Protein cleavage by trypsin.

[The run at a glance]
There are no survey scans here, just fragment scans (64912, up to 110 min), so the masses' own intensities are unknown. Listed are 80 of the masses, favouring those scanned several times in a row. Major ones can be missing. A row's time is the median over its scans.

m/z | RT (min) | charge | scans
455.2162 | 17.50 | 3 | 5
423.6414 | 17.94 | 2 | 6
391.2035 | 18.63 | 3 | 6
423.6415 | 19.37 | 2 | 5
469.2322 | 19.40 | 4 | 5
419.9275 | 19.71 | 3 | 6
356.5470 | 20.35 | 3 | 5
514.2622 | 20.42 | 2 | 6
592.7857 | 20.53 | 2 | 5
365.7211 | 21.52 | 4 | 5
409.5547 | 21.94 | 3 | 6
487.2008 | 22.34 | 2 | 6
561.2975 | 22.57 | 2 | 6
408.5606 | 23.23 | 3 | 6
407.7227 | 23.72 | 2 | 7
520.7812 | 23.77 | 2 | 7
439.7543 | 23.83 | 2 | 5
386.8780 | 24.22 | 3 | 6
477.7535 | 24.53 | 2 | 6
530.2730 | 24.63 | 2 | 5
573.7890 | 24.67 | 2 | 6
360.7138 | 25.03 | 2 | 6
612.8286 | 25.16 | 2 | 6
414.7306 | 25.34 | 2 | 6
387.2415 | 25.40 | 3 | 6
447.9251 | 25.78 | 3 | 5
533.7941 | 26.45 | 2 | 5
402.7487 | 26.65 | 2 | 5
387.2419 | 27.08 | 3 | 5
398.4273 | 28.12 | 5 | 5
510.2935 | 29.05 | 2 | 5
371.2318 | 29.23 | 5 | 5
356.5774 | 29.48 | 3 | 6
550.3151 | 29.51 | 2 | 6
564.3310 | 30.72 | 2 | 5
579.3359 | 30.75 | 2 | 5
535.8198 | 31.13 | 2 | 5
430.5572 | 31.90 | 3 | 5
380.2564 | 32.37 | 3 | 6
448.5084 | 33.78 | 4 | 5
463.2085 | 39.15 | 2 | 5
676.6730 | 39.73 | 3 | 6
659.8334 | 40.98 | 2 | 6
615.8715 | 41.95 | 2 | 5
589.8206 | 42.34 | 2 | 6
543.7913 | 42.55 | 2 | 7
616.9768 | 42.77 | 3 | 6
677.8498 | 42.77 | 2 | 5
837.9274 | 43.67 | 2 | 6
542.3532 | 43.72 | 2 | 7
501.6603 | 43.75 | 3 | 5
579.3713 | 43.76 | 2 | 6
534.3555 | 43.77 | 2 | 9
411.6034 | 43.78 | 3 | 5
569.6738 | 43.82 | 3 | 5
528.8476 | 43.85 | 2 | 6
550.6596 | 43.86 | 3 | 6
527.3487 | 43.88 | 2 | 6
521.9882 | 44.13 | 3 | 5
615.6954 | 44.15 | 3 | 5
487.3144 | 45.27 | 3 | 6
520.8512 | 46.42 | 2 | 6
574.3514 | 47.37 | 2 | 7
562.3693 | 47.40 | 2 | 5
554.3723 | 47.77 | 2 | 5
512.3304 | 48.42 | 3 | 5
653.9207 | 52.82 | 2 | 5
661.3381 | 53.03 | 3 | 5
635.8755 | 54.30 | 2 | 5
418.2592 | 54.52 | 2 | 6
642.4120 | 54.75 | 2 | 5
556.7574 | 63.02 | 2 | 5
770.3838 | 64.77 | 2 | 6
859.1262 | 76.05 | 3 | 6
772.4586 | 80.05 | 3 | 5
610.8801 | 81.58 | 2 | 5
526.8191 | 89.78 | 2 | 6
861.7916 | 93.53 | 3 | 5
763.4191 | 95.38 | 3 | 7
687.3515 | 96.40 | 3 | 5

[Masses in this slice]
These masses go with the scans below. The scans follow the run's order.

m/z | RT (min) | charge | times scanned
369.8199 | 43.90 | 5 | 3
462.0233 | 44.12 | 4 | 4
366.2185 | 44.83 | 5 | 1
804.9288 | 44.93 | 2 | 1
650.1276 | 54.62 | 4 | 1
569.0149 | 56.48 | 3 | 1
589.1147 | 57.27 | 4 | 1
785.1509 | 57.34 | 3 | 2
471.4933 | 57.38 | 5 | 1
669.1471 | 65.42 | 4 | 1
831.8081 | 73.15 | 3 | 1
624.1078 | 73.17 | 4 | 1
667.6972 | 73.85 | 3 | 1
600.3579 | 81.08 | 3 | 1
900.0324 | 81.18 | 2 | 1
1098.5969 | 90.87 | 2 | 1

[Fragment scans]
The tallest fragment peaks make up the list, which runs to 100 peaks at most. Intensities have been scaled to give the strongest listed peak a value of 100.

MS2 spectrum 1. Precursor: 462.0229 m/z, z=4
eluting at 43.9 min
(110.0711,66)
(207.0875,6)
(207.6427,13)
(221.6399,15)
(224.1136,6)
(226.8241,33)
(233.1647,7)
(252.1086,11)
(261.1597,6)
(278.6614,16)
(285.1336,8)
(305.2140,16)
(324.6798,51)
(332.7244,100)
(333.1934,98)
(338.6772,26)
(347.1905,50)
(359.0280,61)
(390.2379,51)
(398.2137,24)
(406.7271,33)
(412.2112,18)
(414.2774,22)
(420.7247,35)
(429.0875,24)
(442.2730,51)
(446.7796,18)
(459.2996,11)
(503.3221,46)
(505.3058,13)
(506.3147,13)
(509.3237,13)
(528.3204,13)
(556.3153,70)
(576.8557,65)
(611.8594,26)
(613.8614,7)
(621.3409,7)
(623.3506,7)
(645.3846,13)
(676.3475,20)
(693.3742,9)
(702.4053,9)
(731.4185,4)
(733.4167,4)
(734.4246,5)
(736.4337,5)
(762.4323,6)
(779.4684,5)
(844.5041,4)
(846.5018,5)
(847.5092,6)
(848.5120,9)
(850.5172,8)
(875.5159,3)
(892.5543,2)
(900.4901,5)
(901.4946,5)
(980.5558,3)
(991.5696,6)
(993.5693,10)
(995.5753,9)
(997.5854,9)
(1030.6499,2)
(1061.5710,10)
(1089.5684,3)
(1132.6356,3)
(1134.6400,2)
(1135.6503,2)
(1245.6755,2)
Proposed peptides:
- [TMTpro]-HNHFLLN[Deamidated]GK[TMTpro]R (99%)
Peaks accounted for: 110.0711 is H immonium, 221.6399 is b1^2, 224.1136 is internal-NH-CO, 233.1647 is internal-FL-CO, 252.1086 is internal-NH, 261.1597 is internal-FL, 278.6614 is b2^2, 285.1336 is internal-HF, 305.2140 is intact tag, 332.7244 is y3^2, 338.6772 is b3-NH3^2, 347.1905 is b3^2, 390.2379 is y4^2, 412.2112 is b4-NH3^2, 414.2774 is a1, 420.7247 is b4^2, 442.2730 is b1, 446.7796 is y5^2, 503.3221 is y6^2, 528.3204 is a2, 556.3153 is b2, 576.8557 is y7^2, 645.3846 is y8^2, 676.3475 is b3-NH3, 693.3742 is b3, 702.4053 is y9^2, 779.4684 is y4, 892.5543 is y5

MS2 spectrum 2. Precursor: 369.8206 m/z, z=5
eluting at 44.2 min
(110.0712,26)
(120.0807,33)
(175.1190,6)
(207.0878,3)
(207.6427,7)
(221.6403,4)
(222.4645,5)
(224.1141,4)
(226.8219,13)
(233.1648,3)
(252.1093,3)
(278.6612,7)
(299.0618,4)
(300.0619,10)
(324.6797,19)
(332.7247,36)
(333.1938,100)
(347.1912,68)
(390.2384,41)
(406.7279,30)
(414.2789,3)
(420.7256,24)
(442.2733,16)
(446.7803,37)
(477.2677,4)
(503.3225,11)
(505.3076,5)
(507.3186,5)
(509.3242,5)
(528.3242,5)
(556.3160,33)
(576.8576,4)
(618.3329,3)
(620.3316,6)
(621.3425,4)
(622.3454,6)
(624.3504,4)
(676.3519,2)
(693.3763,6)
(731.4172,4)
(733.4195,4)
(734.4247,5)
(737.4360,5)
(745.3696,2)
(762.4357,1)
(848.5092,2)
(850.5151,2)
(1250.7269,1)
The same neutral mass as scan 1, in a different charge state and at about the same time. Recurring here: scan 1's b3, b3^2, b4^2, y3^2, y4^2, y5^2, y6^2 and y7^2.
Proposed peptides:
- [TMTpro]-HNHFLLN[Deamidated]GK[TMTpro]R (99%)
Peaks accounted for: 110.0712 is H immonium, 120.0807 is F immonium, 175.1190 is y1, 221.6403 is b1^2, 224.1141 is internal-NH-CO, 252.1093 is internal-NH, 278.6612 is b2^2, 332.7247 is y3^2, 347.1912 is b3^2, 390.2384 is y4^2, 414.2789 is a1, 420.7256 is b4^2, 442.2733 is b1, 446.7803 is y5^2, 477.2677 is b5^2, 503.3225 is y6^2, 528.3242 is a2, 556.3160 is b2, 576.8576 is y7^2, 676.3519 is b3-NH3, 693.3763 is b3, 762.4357 is y4-NH3

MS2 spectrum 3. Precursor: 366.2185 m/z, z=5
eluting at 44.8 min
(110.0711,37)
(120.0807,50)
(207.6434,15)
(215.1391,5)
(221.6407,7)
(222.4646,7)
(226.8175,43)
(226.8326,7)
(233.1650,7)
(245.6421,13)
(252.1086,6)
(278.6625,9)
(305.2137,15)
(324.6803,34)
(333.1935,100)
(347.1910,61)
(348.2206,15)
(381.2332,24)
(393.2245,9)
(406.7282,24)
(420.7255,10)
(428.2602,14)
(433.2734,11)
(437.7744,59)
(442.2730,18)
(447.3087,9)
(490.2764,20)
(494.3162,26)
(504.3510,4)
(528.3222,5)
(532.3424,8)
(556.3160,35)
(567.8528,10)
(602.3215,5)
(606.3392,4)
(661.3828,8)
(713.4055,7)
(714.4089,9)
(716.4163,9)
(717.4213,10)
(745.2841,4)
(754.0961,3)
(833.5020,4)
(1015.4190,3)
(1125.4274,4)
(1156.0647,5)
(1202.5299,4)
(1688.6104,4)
Relative to scan 1, the neutral mass is about 18.01 Da lighter. The peaks in common include that scan's b1, b1^2, b2, b2^2, b3^2 and b4^2. Shifted by that mass, divided by the ion's charge: scan 1's y4^2 to 381.2332, y5^2 to 437.7744, y6^2 to 494.3162, y7^2 to 567.8528.
Proposed peptides:
- [TMTpro]-HNHFLLN[Ammonia-loss]GK[TMTpro]R (70%)
- anything else (30%)
Peaks accounted for: 110.0711 is H immonium, 120.0807 is F immonium, 221.6407 is b1^2, 252.1086 is internal-NH, 278.6625 is b2^2, 305.2137 is intact tag, 347.1910 is b3^2, 381.2332 is y4^2, 420.7255 is b4^2, 437.7744 is y5^2, 442.2730 is b1, 494.3162 is y6^2, 528.3222 is a2, 556.3160 is b2, 567.8528 is y7^2

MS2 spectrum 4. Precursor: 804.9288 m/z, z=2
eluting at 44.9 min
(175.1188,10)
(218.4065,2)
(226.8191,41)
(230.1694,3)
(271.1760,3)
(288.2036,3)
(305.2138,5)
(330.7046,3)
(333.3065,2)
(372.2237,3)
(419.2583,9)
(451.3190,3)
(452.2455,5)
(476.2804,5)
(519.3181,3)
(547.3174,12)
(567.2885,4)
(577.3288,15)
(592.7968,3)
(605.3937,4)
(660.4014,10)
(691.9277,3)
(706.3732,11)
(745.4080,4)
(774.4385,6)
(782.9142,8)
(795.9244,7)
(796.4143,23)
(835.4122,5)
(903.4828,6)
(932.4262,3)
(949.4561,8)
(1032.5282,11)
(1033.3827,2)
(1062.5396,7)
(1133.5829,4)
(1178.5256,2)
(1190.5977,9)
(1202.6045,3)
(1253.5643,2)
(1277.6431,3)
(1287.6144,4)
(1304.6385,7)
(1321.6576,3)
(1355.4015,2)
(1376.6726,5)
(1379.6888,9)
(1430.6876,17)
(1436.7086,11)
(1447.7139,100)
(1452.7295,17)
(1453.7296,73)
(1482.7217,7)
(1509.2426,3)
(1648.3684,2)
Proposed peptides:
- [TMTpro]-NQLNEETSTLR (99%)
Peaks accounted for: 175.1188 is y1, 271.1760 is y2-NH3, 288.2036 is y2, 305.2138 is intact tag, 372.2237 is y3-NH3, 419.2583 is b1, 476.2804 is y4, 519.3181 is a2, 547.3174 is b2, 577.3288 is y5, 660.4014 is b3, 706.3732 is y6, 774.4385 is b4, 795.9244 is parent-H2O^2, 796.4143 is parent-NH3^2, 835.4122 is y7, 903.4828 is b5, 932.4262 is y8-NH3, 949.4561 is y8, 1032.5282 is b6, 1062.5396 is y9, 1133.5829 is b7, 1190.5977 is y10, 1202.6045 is b8-H2O, 1304.6385 is b9-NH3, 1321.6576 is b9

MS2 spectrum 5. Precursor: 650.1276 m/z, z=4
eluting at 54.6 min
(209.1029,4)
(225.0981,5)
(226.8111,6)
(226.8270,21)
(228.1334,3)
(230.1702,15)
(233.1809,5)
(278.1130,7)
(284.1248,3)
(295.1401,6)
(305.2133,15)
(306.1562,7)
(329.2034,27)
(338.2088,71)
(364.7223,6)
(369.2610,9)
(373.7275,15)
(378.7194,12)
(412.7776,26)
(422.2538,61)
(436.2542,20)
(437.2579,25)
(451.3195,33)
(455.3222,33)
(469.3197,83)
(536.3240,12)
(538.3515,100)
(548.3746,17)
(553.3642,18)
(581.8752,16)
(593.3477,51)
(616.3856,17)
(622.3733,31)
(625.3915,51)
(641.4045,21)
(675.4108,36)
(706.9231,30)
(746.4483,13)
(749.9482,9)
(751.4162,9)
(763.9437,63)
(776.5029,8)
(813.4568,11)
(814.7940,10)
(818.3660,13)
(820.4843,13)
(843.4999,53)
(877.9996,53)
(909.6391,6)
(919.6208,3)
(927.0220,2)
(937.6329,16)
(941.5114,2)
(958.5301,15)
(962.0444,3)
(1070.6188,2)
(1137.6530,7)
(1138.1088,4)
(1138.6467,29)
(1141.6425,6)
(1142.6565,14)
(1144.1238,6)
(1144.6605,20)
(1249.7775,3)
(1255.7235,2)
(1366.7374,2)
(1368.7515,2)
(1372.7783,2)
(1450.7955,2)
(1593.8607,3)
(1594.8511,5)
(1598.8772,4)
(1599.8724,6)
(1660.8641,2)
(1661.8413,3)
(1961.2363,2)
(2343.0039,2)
Proposed peptides:
- [TMTpro]-K[TMTpro]SIPAGSYNIDPAHSK[TMTpro] (99%)
Peaks accounted for: 209.1029 is internal-AH, 225.0981 is internal-HS, 228.1334 is internal-NI, 278.1130 is internal-YN, 284.1248 is internal-DPA, 305.2133 is intact tag, 306.1562 is internal-PAH, 329.2034 is y3-H2O^2, 338.2088 is y3^2, 364.7223 is y4-H2O^2, 369.2610 is b1^2, 373.7275 is y4^2, 412.7776 is b2^2, 422.2538 is y5^2, 451.3195 is y1, 469.3197 is b3^2, 538.3515 is y2, 553.3642 is b5^2, 581.8752 is b6^2, 616.3856 is b7-H2O^2, 625.3915 is b7^2, 675.4108 is y3, 706.9231 is b8^2, 746.4483 is y4, 763.9437 is b9^2, 820.4843 is b10^2, 843.4999 is y5, 877.9996 is b11^2, 909.6391 is a3, 919.6208 is b3-H2O, 937.6329 is b3, 958.5301 is y6, 962.0444 is b13^2, 1249.7775 is b7, 1660.8641 is y13

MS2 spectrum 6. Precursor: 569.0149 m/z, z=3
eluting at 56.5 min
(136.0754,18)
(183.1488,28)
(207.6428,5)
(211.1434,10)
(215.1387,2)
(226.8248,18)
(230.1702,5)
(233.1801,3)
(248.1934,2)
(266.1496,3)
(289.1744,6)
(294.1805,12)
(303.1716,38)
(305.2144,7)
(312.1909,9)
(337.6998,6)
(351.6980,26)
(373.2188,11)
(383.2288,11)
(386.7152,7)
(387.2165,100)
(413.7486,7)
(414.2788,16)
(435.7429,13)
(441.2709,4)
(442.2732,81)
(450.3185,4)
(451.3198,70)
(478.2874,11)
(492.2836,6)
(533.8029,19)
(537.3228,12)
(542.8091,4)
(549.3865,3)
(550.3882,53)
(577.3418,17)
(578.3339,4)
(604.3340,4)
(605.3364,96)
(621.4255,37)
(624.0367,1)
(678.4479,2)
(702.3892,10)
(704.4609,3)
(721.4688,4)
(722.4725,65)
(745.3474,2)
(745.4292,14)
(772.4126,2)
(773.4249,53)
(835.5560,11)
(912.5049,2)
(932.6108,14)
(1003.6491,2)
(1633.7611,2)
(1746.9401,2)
Proposed peptides:
- [TMTpro]-HYPAPITAVK[TMTpro] (99%)
Peaks accounted for: 136.0754 is Y immonium, 183.1488 is internal-PI-CO, 211.1434 is internal-PI, 215.1387 is internal-IT, 266.1496 is internal-PAP, 294.1805 is internal-PIT-H2O, 303.1716 is b2^2, 305.2144 is intact tag, 312.1909 is internal-PIT, 351.6980 is b3^2, 383.2288 is internal-APIT, 387.2165 is b4^2, 414.2788 is a1, 435.7429 is b5^2, 442.2732 is b1, 451.3198 is y1, 492.2836 is b6^2, 533.8029 is b7-H2O^2, 542.8091 is b7^2, 550.3882 is y2, 577.3418 is a2, 605.3364 is b2, 621.4255 is y3, 702.3892 is b3, 704.4609 is y4-H2O, 722.4725 is y4, 745.4292 is a4, 773.4249 is b4, 835.5560 is y5, 932.6108 is y6, 1003.6491 is y7

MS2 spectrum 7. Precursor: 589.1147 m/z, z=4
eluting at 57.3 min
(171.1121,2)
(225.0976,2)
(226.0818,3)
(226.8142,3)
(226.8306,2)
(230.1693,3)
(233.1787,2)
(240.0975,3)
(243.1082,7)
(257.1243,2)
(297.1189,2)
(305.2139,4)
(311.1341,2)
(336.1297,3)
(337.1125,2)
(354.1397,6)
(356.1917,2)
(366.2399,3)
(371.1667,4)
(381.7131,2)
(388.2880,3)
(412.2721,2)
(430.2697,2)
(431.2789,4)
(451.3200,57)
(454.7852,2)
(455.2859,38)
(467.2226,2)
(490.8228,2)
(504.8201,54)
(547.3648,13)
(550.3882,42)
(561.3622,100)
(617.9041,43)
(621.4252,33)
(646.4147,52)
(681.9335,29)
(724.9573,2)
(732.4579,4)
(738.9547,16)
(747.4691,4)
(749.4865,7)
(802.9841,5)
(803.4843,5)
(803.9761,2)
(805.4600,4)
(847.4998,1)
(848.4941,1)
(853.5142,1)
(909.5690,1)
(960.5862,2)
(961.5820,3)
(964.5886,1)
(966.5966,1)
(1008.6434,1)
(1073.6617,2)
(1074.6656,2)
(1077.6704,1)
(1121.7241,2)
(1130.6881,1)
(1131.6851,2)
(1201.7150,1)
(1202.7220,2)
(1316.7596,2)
Proposed peptides:
- [TMTpro]-K[TMTpro]GDVIIGANQQAVK[TMTpro] (99%)
Peaks accounted for: 171.1121 is internal-IG, 243.1082 is internal-NQ, 257.1243 is internal-QQ, 305.2139 is intact tag, 356.1917 is internal-IGAN, 371.1667 is internal-NQQ, 451.3200 is y1, 455.2859 is b3^2, 504.8201 is b4^2, 550.3882 is y2, 561.3622 is b5^2, 617.9041 is b6^2, 621.4252 is y3, 646.4147 is b7^2, 681.9335 is b8^2, 732.4579 is y4-NH3, 738.9547 is b9^2, 749.4865 is y4, 802.9841 is b10^2, 803.4843 is b10^2 M+1, 909.5690 is b3, 1121.7241 is b5

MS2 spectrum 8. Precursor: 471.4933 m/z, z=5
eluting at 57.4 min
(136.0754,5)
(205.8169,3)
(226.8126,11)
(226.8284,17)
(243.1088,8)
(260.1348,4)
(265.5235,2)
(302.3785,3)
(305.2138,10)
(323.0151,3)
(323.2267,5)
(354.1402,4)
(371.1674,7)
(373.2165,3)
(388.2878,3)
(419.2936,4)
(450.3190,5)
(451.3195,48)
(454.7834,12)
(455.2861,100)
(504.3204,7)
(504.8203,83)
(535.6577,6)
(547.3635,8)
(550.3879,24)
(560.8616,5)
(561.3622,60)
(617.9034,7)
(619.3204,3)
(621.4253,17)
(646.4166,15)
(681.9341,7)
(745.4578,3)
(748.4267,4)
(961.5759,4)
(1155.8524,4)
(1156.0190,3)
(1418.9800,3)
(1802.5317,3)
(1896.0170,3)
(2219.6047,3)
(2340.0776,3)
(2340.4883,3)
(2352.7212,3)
The same neutral mass as scan 7, at another charge and at about the same time. Shared peaks include scan 7's b4^2, b5^2, b6^2, b7^2, b8^2, y1, y2 and y3.
Proposed peptides:
- [TMTpro]-K[TMTpro]GDVIIGANQQAVK[TMTpro] (99%)
Peaks accounted for: 243.1088 is internal-NQ, 305.2138 is intact tag, 371.1674 is internal-NQQ, 451.3195 is y1, 455.2861 is b3^2, 504.8203 is b4^2, 550.3879 is y2, 561.3622 is b5^2, 617.9034 is b6^2, 621.4253 is y3, 646.4166 is b7^2, 681.9341 is b8^2

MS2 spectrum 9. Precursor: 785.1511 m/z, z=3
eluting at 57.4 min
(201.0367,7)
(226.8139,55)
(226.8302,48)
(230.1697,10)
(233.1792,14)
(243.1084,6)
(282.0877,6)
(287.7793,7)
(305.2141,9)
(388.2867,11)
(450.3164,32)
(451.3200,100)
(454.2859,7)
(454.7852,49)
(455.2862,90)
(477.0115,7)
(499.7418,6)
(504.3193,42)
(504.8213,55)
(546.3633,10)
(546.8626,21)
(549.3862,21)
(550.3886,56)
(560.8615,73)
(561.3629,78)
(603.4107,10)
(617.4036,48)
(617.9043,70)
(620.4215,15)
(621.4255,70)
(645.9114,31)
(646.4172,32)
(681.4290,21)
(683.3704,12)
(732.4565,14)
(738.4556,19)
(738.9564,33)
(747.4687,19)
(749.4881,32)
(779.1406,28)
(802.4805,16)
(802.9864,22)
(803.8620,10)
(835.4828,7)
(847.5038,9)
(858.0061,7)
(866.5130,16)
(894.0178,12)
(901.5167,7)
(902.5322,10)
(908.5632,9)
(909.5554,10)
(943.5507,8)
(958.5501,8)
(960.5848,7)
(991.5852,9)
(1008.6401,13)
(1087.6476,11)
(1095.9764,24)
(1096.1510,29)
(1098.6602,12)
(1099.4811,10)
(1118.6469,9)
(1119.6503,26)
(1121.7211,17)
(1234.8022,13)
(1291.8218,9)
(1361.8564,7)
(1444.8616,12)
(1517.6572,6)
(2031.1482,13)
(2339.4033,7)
The same neutral mass as scan 8, in a different charge state and at about the same time. Recurring here: that scan's b3^2, b4^2, b5^2, b6^2, b7^2, y1, y2 and y3.
Proposed peptides:
- [TMTpro]-K[TMTpro]GDVIIGANQQAVK[TMTpro] (99%)
Peaks accounted for: 243.1084 is internal-NQ, 305.2141 is intact tag, 451.3200 is y1, 455.2862 is b3^2, 504.8213 is b4^2, 550.3886 is y2, 561.3629 is b5^2, 603.4107 is y3-H2O, 617.9043 is b6^2, 621.4255 is y3, 646.4172 is b7^2, 732.4565 is y4-NH3, 738.9564 is b9^2, 749.4881 is y4, 779.1406 is parent-H2O^3, 802.9864 is b10^2, 858.0061 is b11-H2O^2, 894.0178 is b12-NH3^2, 902.5322 is b12^2, 943.5507 is b13-NH3^2, 991.5852 is y6, 1008.6401 is b4, 1119.6503 is y8, 1121.7211 is b5, 1234.8022 is b6, 1291.8218 is b7

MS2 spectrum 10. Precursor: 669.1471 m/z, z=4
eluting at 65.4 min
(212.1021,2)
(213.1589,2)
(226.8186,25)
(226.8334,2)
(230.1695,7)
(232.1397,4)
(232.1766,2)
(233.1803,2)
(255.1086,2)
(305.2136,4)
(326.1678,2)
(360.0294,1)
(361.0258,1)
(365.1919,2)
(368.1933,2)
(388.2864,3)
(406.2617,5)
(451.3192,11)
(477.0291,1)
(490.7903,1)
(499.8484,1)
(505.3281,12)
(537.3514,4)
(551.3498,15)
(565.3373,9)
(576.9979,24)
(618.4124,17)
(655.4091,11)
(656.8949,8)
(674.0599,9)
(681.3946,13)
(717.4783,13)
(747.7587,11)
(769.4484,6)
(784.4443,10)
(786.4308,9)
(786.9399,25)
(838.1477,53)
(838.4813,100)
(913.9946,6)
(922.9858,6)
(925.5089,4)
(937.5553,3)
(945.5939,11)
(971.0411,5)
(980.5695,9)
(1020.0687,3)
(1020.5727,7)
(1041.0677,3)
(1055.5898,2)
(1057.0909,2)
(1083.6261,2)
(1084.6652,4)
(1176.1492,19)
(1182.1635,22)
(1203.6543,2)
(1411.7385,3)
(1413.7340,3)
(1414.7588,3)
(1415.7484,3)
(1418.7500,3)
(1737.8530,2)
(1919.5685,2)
Proposed peptides:
- [TMTpro]-TVIVLDRPNPAGRPVEGFK[TMTpro] (99%)
Peaks accounted for: 305.2136 is intact tag, 326.1678 is internal-PVE, 406.2617 is b1, 451.3192 is y1, 490.7903 is y6^2, 505.3281 is b2, 551.3498 is b7^2, 565.3373 is b13^3, 576.9979 is y13^3, 618.4124 is b3, 655.4091 is y3, 656.8949 is b9^2, 681.3946 is y10^2, 717.4783 is b4, 769.4484 is b12^2, 784.4443 is y4, 786.9399 is y12^2, 913.9946 is y14-NH3^2, 945.5939 is b6, 980.5695 is y6, 1020.0687 is y16-NH3^2, 1020.5727 is y16-NH3^2 M+1, 1084.6652 is b7-NH3

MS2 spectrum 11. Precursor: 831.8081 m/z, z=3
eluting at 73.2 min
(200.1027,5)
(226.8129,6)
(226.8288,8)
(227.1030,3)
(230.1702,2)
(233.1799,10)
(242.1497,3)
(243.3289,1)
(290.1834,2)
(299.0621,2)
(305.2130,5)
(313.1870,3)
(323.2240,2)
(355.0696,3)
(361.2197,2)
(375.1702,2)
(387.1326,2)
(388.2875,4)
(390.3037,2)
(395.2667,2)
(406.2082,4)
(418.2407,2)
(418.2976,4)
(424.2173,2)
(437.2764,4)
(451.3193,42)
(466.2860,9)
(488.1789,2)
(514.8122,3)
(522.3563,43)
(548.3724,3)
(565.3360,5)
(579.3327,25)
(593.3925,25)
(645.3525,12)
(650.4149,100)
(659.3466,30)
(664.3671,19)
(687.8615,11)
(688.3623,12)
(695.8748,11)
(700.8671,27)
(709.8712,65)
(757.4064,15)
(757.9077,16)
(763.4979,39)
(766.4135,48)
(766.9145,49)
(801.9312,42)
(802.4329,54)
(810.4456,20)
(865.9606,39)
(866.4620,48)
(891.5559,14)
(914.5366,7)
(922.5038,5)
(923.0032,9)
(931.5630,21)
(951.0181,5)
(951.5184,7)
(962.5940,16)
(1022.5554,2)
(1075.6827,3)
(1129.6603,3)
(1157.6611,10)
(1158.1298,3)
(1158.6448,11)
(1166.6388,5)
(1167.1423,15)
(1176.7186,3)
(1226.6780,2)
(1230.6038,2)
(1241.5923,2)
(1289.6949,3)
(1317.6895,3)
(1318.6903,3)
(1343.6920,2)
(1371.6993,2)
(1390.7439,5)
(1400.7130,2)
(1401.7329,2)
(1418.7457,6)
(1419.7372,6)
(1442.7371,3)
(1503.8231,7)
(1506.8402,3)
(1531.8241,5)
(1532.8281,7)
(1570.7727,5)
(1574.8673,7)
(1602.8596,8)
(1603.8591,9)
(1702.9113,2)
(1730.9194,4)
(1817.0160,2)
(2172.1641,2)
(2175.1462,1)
Proposed peptides:
- [TMTpro]-LRGSVNPEC[Carbamidomethyl]TLAQLGAAK[TMTpro] (99%)
Peaks accounted for: 200.1027 is internal-AQ, 227.1030 is internal-PE, 242.1497 is internal-QL, 305.2130 is intact tag, 313.1870 is internal-LAQ, 375.1702 is internal-C[Carbamidomethyl]TL, 387.1326 is internal-PEC[Carbamidomethyl], 390.3037 is a1, 418.2976 is b1, 451.3193 is y1, 466.2860 is b6^2, 488.1789 is internal-PEC[Carbamidomethyl]T, 514.8122 is b7^2, 522.3563 is y2, 579.3327 is b8^2, 593.3925 is y3, 650.4149 is y4, 659.3466 is b9^2, 700.8671 is b10-H2O^2, 709.8712 is b10^2, 757.4064 is b11-H2O^2, 757.9077 is b11-NH3^2, 763.4979 is y5, 766.4135 is b11^2, 766.9145 is b11^2 M+1, 801.9312 is b12^2, 802.4329 is b12^2 M+1, 865.9606 is b13^2, 866.4620 is b13^2 M+1, 891.5559 is y6, 914.5366 is b6-NH3, 922.5038 is b14^2, 923.0032 is y15-H2O^2, 931.5630 is b6, 951.0181 is b15^2, 951.5184 is b15^2 M+1, 962.5940 is y7, 1075.6827 is y8, 1129.6603 is a8, 1157.6611 is b8, 1176.7186 is y9, 1289.6949 is a9, 1317.6895 is b9, 1318.6903 is b9 M+1, 1390.7439 is a10, 1400.7130 is b10-H2O, 1418.7457 is b10, 1419.7372 is b10 M+1, 1503.8231 is a11, 1531.8241 is b11, 1532.8281 is b11 M+1, 1574.8673 is a12, 1602.8596 is b12, 1603.8591 is b12 M+1, 1702.9113 is a13, 1730.9194 is b13

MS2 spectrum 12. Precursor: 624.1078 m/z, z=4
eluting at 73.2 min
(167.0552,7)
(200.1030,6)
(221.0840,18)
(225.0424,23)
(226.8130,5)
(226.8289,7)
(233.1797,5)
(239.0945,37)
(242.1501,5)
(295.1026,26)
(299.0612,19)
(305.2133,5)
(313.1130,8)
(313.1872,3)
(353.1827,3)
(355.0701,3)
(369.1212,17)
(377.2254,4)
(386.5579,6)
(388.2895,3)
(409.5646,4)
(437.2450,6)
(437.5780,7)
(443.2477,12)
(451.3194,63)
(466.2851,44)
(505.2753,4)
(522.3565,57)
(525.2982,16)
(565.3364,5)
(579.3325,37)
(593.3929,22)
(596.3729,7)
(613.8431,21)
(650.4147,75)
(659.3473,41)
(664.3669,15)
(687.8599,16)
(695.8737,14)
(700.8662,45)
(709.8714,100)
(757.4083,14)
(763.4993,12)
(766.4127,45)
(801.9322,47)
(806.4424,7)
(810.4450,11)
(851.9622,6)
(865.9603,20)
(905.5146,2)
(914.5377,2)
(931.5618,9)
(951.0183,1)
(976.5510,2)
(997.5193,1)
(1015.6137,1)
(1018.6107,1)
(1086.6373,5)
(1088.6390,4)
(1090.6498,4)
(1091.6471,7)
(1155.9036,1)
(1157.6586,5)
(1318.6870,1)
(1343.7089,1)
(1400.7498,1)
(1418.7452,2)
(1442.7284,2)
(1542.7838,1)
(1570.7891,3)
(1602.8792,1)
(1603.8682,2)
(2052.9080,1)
The same neutral mass as scan 11, in a different charge state and at about the same time. Recurring here: scan 11's b12^2, b13^2, b15^2, y1, y2, y3, y4 and y5.
Proposed peptides:
- [TMTpro]-LRGSVNPEC[Carbamidomethyl]TLAQLGAAK[TMTpro] (99%)
Peaks accounted for: 200.1030 is internal-AQ, 242.1501 is internal-QL, 305.2133 is intact tag, 313.1872 is internal-LAQ, 451.3194 is y1, 466.2851 is b6^2, 522.3565 is y2, 579.3325 is b8^2, 593.3929 is y3, 650.4147 is y4, 659.3473 is b9^2, 700.8662 is b10-H2O^2, 709.8714 is b10^2, 757.4083 is b11-H2O^2, 763.4993 is y5, 766.4127 is b11^2, 801.9322 is b12^2, 865.9603 is b13^2, 914.5377 is b6-NH3, 931.5618 is b6, 951.0183 is b15^2, 1157.6586 is b8, 1418.7452 is b10

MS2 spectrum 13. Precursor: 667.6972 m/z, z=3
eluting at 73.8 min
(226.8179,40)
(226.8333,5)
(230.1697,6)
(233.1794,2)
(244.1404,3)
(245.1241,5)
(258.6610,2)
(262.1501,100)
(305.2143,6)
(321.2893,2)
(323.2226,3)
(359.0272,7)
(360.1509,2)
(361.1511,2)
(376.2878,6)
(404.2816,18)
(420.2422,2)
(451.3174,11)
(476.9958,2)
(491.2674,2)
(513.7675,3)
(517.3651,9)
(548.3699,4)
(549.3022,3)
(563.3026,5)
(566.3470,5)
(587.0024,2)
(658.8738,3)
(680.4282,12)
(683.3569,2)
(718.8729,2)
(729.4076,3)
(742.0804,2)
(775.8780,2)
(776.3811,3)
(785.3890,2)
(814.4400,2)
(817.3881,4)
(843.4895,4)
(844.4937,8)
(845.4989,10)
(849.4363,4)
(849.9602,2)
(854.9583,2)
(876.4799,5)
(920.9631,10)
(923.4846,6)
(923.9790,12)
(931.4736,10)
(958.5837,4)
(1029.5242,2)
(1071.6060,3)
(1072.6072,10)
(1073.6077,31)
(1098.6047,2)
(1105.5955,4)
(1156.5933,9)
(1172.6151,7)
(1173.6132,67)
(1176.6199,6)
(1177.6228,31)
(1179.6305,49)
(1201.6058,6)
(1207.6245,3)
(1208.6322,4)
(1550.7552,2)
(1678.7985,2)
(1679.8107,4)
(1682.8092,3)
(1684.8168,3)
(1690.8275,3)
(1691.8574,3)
Proposed peptides:
- [TMTpro]-DRWTYVFYDK[TMTpro] (90%)
Peaks accounted for: 305.2143 is intact tag, 420.2422 is b1, 451.3174 is y1, 513.7675 is b5^2, 563.3026 is b6^2, 566.3470 is y2, 729.4076 is y3, 775.8780 is b9^2, 776.3811 is b9^2 M+1, 876.4799 is y4, 1550.7552 is b9

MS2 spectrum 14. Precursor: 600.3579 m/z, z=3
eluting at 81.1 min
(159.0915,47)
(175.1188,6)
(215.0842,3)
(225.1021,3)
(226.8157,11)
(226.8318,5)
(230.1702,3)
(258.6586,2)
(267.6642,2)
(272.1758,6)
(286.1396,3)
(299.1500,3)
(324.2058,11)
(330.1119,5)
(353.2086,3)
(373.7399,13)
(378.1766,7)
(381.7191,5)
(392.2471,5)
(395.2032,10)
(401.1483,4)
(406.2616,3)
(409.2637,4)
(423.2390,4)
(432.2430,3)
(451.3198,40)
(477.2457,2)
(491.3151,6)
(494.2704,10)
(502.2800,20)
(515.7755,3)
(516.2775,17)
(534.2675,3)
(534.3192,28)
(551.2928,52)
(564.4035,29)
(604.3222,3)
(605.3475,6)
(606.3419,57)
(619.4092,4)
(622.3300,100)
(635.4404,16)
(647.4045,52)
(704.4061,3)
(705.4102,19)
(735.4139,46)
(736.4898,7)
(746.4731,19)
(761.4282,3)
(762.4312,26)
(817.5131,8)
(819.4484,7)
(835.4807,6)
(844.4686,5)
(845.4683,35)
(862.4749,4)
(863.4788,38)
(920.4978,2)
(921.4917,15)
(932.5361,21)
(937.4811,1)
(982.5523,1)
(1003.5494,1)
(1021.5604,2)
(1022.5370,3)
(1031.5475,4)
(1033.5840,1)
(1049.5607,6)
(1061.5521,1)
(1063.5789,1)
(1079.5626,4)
Proposed peptides:
- [TMTpro]-TQLVADMTALK[TMTpro] (99%)
Peaks accounted for: 286.1396 is internal-VAD, 406.2616 is b1, 451.3198 is y1, 534.3192 is b2, 564.4035 is y2, 619.4092 is a3, 635.4404 is y3, 647.4045 is b3, 736.4898 is y4, 746.4731 is b4, 817.5131 is b5, 932.5361 is b6, 982.5523 is y6, 1063.5789 is b7

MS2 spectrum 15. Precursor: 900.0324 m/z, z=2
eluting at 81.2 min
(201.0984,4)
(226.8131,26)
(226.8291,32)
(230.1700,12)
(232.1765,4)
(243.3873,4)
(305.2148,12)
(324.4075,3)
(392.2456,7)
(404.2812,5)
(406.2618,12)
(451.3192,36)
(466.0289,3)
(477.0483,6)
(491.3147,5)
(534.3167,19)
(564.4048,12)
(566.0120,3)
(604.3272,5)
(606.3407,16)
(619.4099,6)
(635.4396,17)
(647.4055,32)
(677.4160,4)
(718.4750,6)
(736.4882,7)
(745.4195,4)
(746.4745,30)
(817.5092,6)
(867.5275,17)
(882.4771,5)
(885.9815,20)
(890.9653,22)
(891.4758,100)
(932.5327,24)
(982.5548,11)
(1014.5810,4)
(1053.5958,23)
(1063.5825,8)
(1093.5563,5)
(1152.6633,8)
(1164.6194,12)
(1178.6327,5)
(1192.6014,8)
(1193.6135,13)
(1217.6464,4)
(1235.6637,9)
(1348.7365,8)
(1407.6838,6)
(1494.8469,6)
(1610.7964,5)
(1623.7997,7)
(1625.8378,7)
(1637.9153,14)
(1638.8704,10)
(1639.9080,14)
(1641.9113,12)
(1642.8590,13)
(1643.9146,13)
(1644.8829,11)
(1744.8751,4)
Same neutral mass as scan 14, at another charge and at about the same time. The peaks in common include scan 14's b5, b6, b7, y1, y2, y3, y4 and y6.
Proposed peptides:
- [TMTpro]-TQLVADMTALK[TMTpro] (99%)
Peaks accounted for: 305.2148 is intact tag, 406.2618 is b1, 451.3192 is y1, 534.3167 is b2, 564.4048 is y2, 619.4099 is a3, 635.4396 is y3, 647.4055 is b3, 718.4750 is y4-H2O, 736.4882 is y4, 746.4745 is b4, 817.5092 is b5, 867.5275 is y5, 932.5327 is b6, 982.5548 is y6, 1053.5958 is y7, 1063.5825 is b7, 1152.6633 is y8, 1164.6194 is b8, 1217.6464 is b9-H2O, 1235.6637 is b9, 1348.7365 is b10

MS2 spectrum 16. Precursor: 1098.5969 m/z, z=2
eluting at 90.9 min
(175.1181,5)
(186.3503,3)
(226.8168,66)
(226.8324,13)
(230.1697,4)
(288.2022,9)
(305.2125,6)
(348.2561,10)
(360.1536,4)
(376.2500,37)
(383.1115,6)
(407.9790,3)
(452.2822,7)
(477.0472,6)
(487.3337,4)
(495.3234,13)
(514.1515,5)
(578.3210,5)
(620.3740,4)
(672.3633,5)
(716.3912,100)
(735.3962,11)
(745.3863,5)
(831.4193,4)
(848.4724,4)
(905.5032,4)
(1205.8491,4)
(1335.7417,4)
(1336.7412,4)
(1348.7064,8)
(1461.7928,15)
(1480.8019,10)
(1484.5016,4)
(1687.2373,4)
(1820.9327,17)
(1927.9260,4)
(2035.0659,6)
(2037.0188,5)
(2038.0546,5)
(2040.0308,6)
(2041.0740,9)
Proposed peptides:
- [TMTpro]-APFDLGFTVIDPTTELR (99%)
Peaks accounted for: 175.1181 is y1, 288.2022 is y2, 305.2125 is intact tag, 348.2561 is a1, 360.1536 is internal-PFD, 376.2500 is b1, 620.3740 is b3, 716.3912 is y6, 735.3962 is b4, 831.4193 is y7, 848.4724 is b5, 905.5032 is b6, 1348.7064 is y12, 1461.7928 is y13, 1480.8019 is b11, 1820.9327 is y16

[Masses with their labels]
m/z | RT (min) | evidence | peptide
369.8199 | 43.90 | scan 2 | [TMTpro]-HNHFLLN[Deamidated]GK[TMTpro]R
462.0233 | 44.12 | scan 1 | [TMTpro]-HNHFLLN[Deamidated]GK[TMTpro]R
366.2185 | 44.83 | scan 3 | [TMTpro]-HNHFLLN[Ammonia-loss]GK[TMTpro]R (uncertain)
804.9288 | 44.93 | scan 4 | [TMTpro]-NQLNEETSTLR
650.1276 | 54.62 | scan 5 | [TMTpro]-K[TMTpro]SIPAGSYNIDPAHSK[TMTpro]
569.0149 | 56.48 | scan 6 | [TMTpro]-HYPAPITAVK[TMTpro]
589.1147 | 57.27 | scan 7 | [TMTpro]-K[TMTpro]GDVIIGANQQAVK[TMTpro]
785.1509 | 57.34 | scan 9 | [TMTpro]-K[TMTpro]GDVIIGANQQAVK[TMTpro]
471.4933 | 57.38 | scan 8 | [TMTpro]-K[TMTpro]GDVIIGANQQAVK[TMTpro]
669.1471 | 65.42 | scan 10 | [TMTpro]-TVIVLDRPNPAGRPVEGFK[TMTpro]
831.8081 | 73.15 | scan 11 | [TMTpro]-LRGSVNPEC[Carbamidomethyl]TLAQLGAAK[TMTpro]
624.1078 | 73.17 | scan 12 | [TMTpro]-LRGSVNPEC[Carbamidomethyl]TLAQLGAAK[TMTpro]
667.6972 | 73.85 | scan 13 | [TMTpro]-DRWTYVFYDK[TMTpro]
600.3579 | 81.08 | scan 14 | [TMTpro]-TQLVADMTALK[TMTpro]
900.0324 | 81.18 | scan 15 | [TMTpro]-TQLVADMTALK[TMTpro]
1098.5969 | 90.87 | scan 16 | [TMTpro]-APFDLGFTVIDPTTELR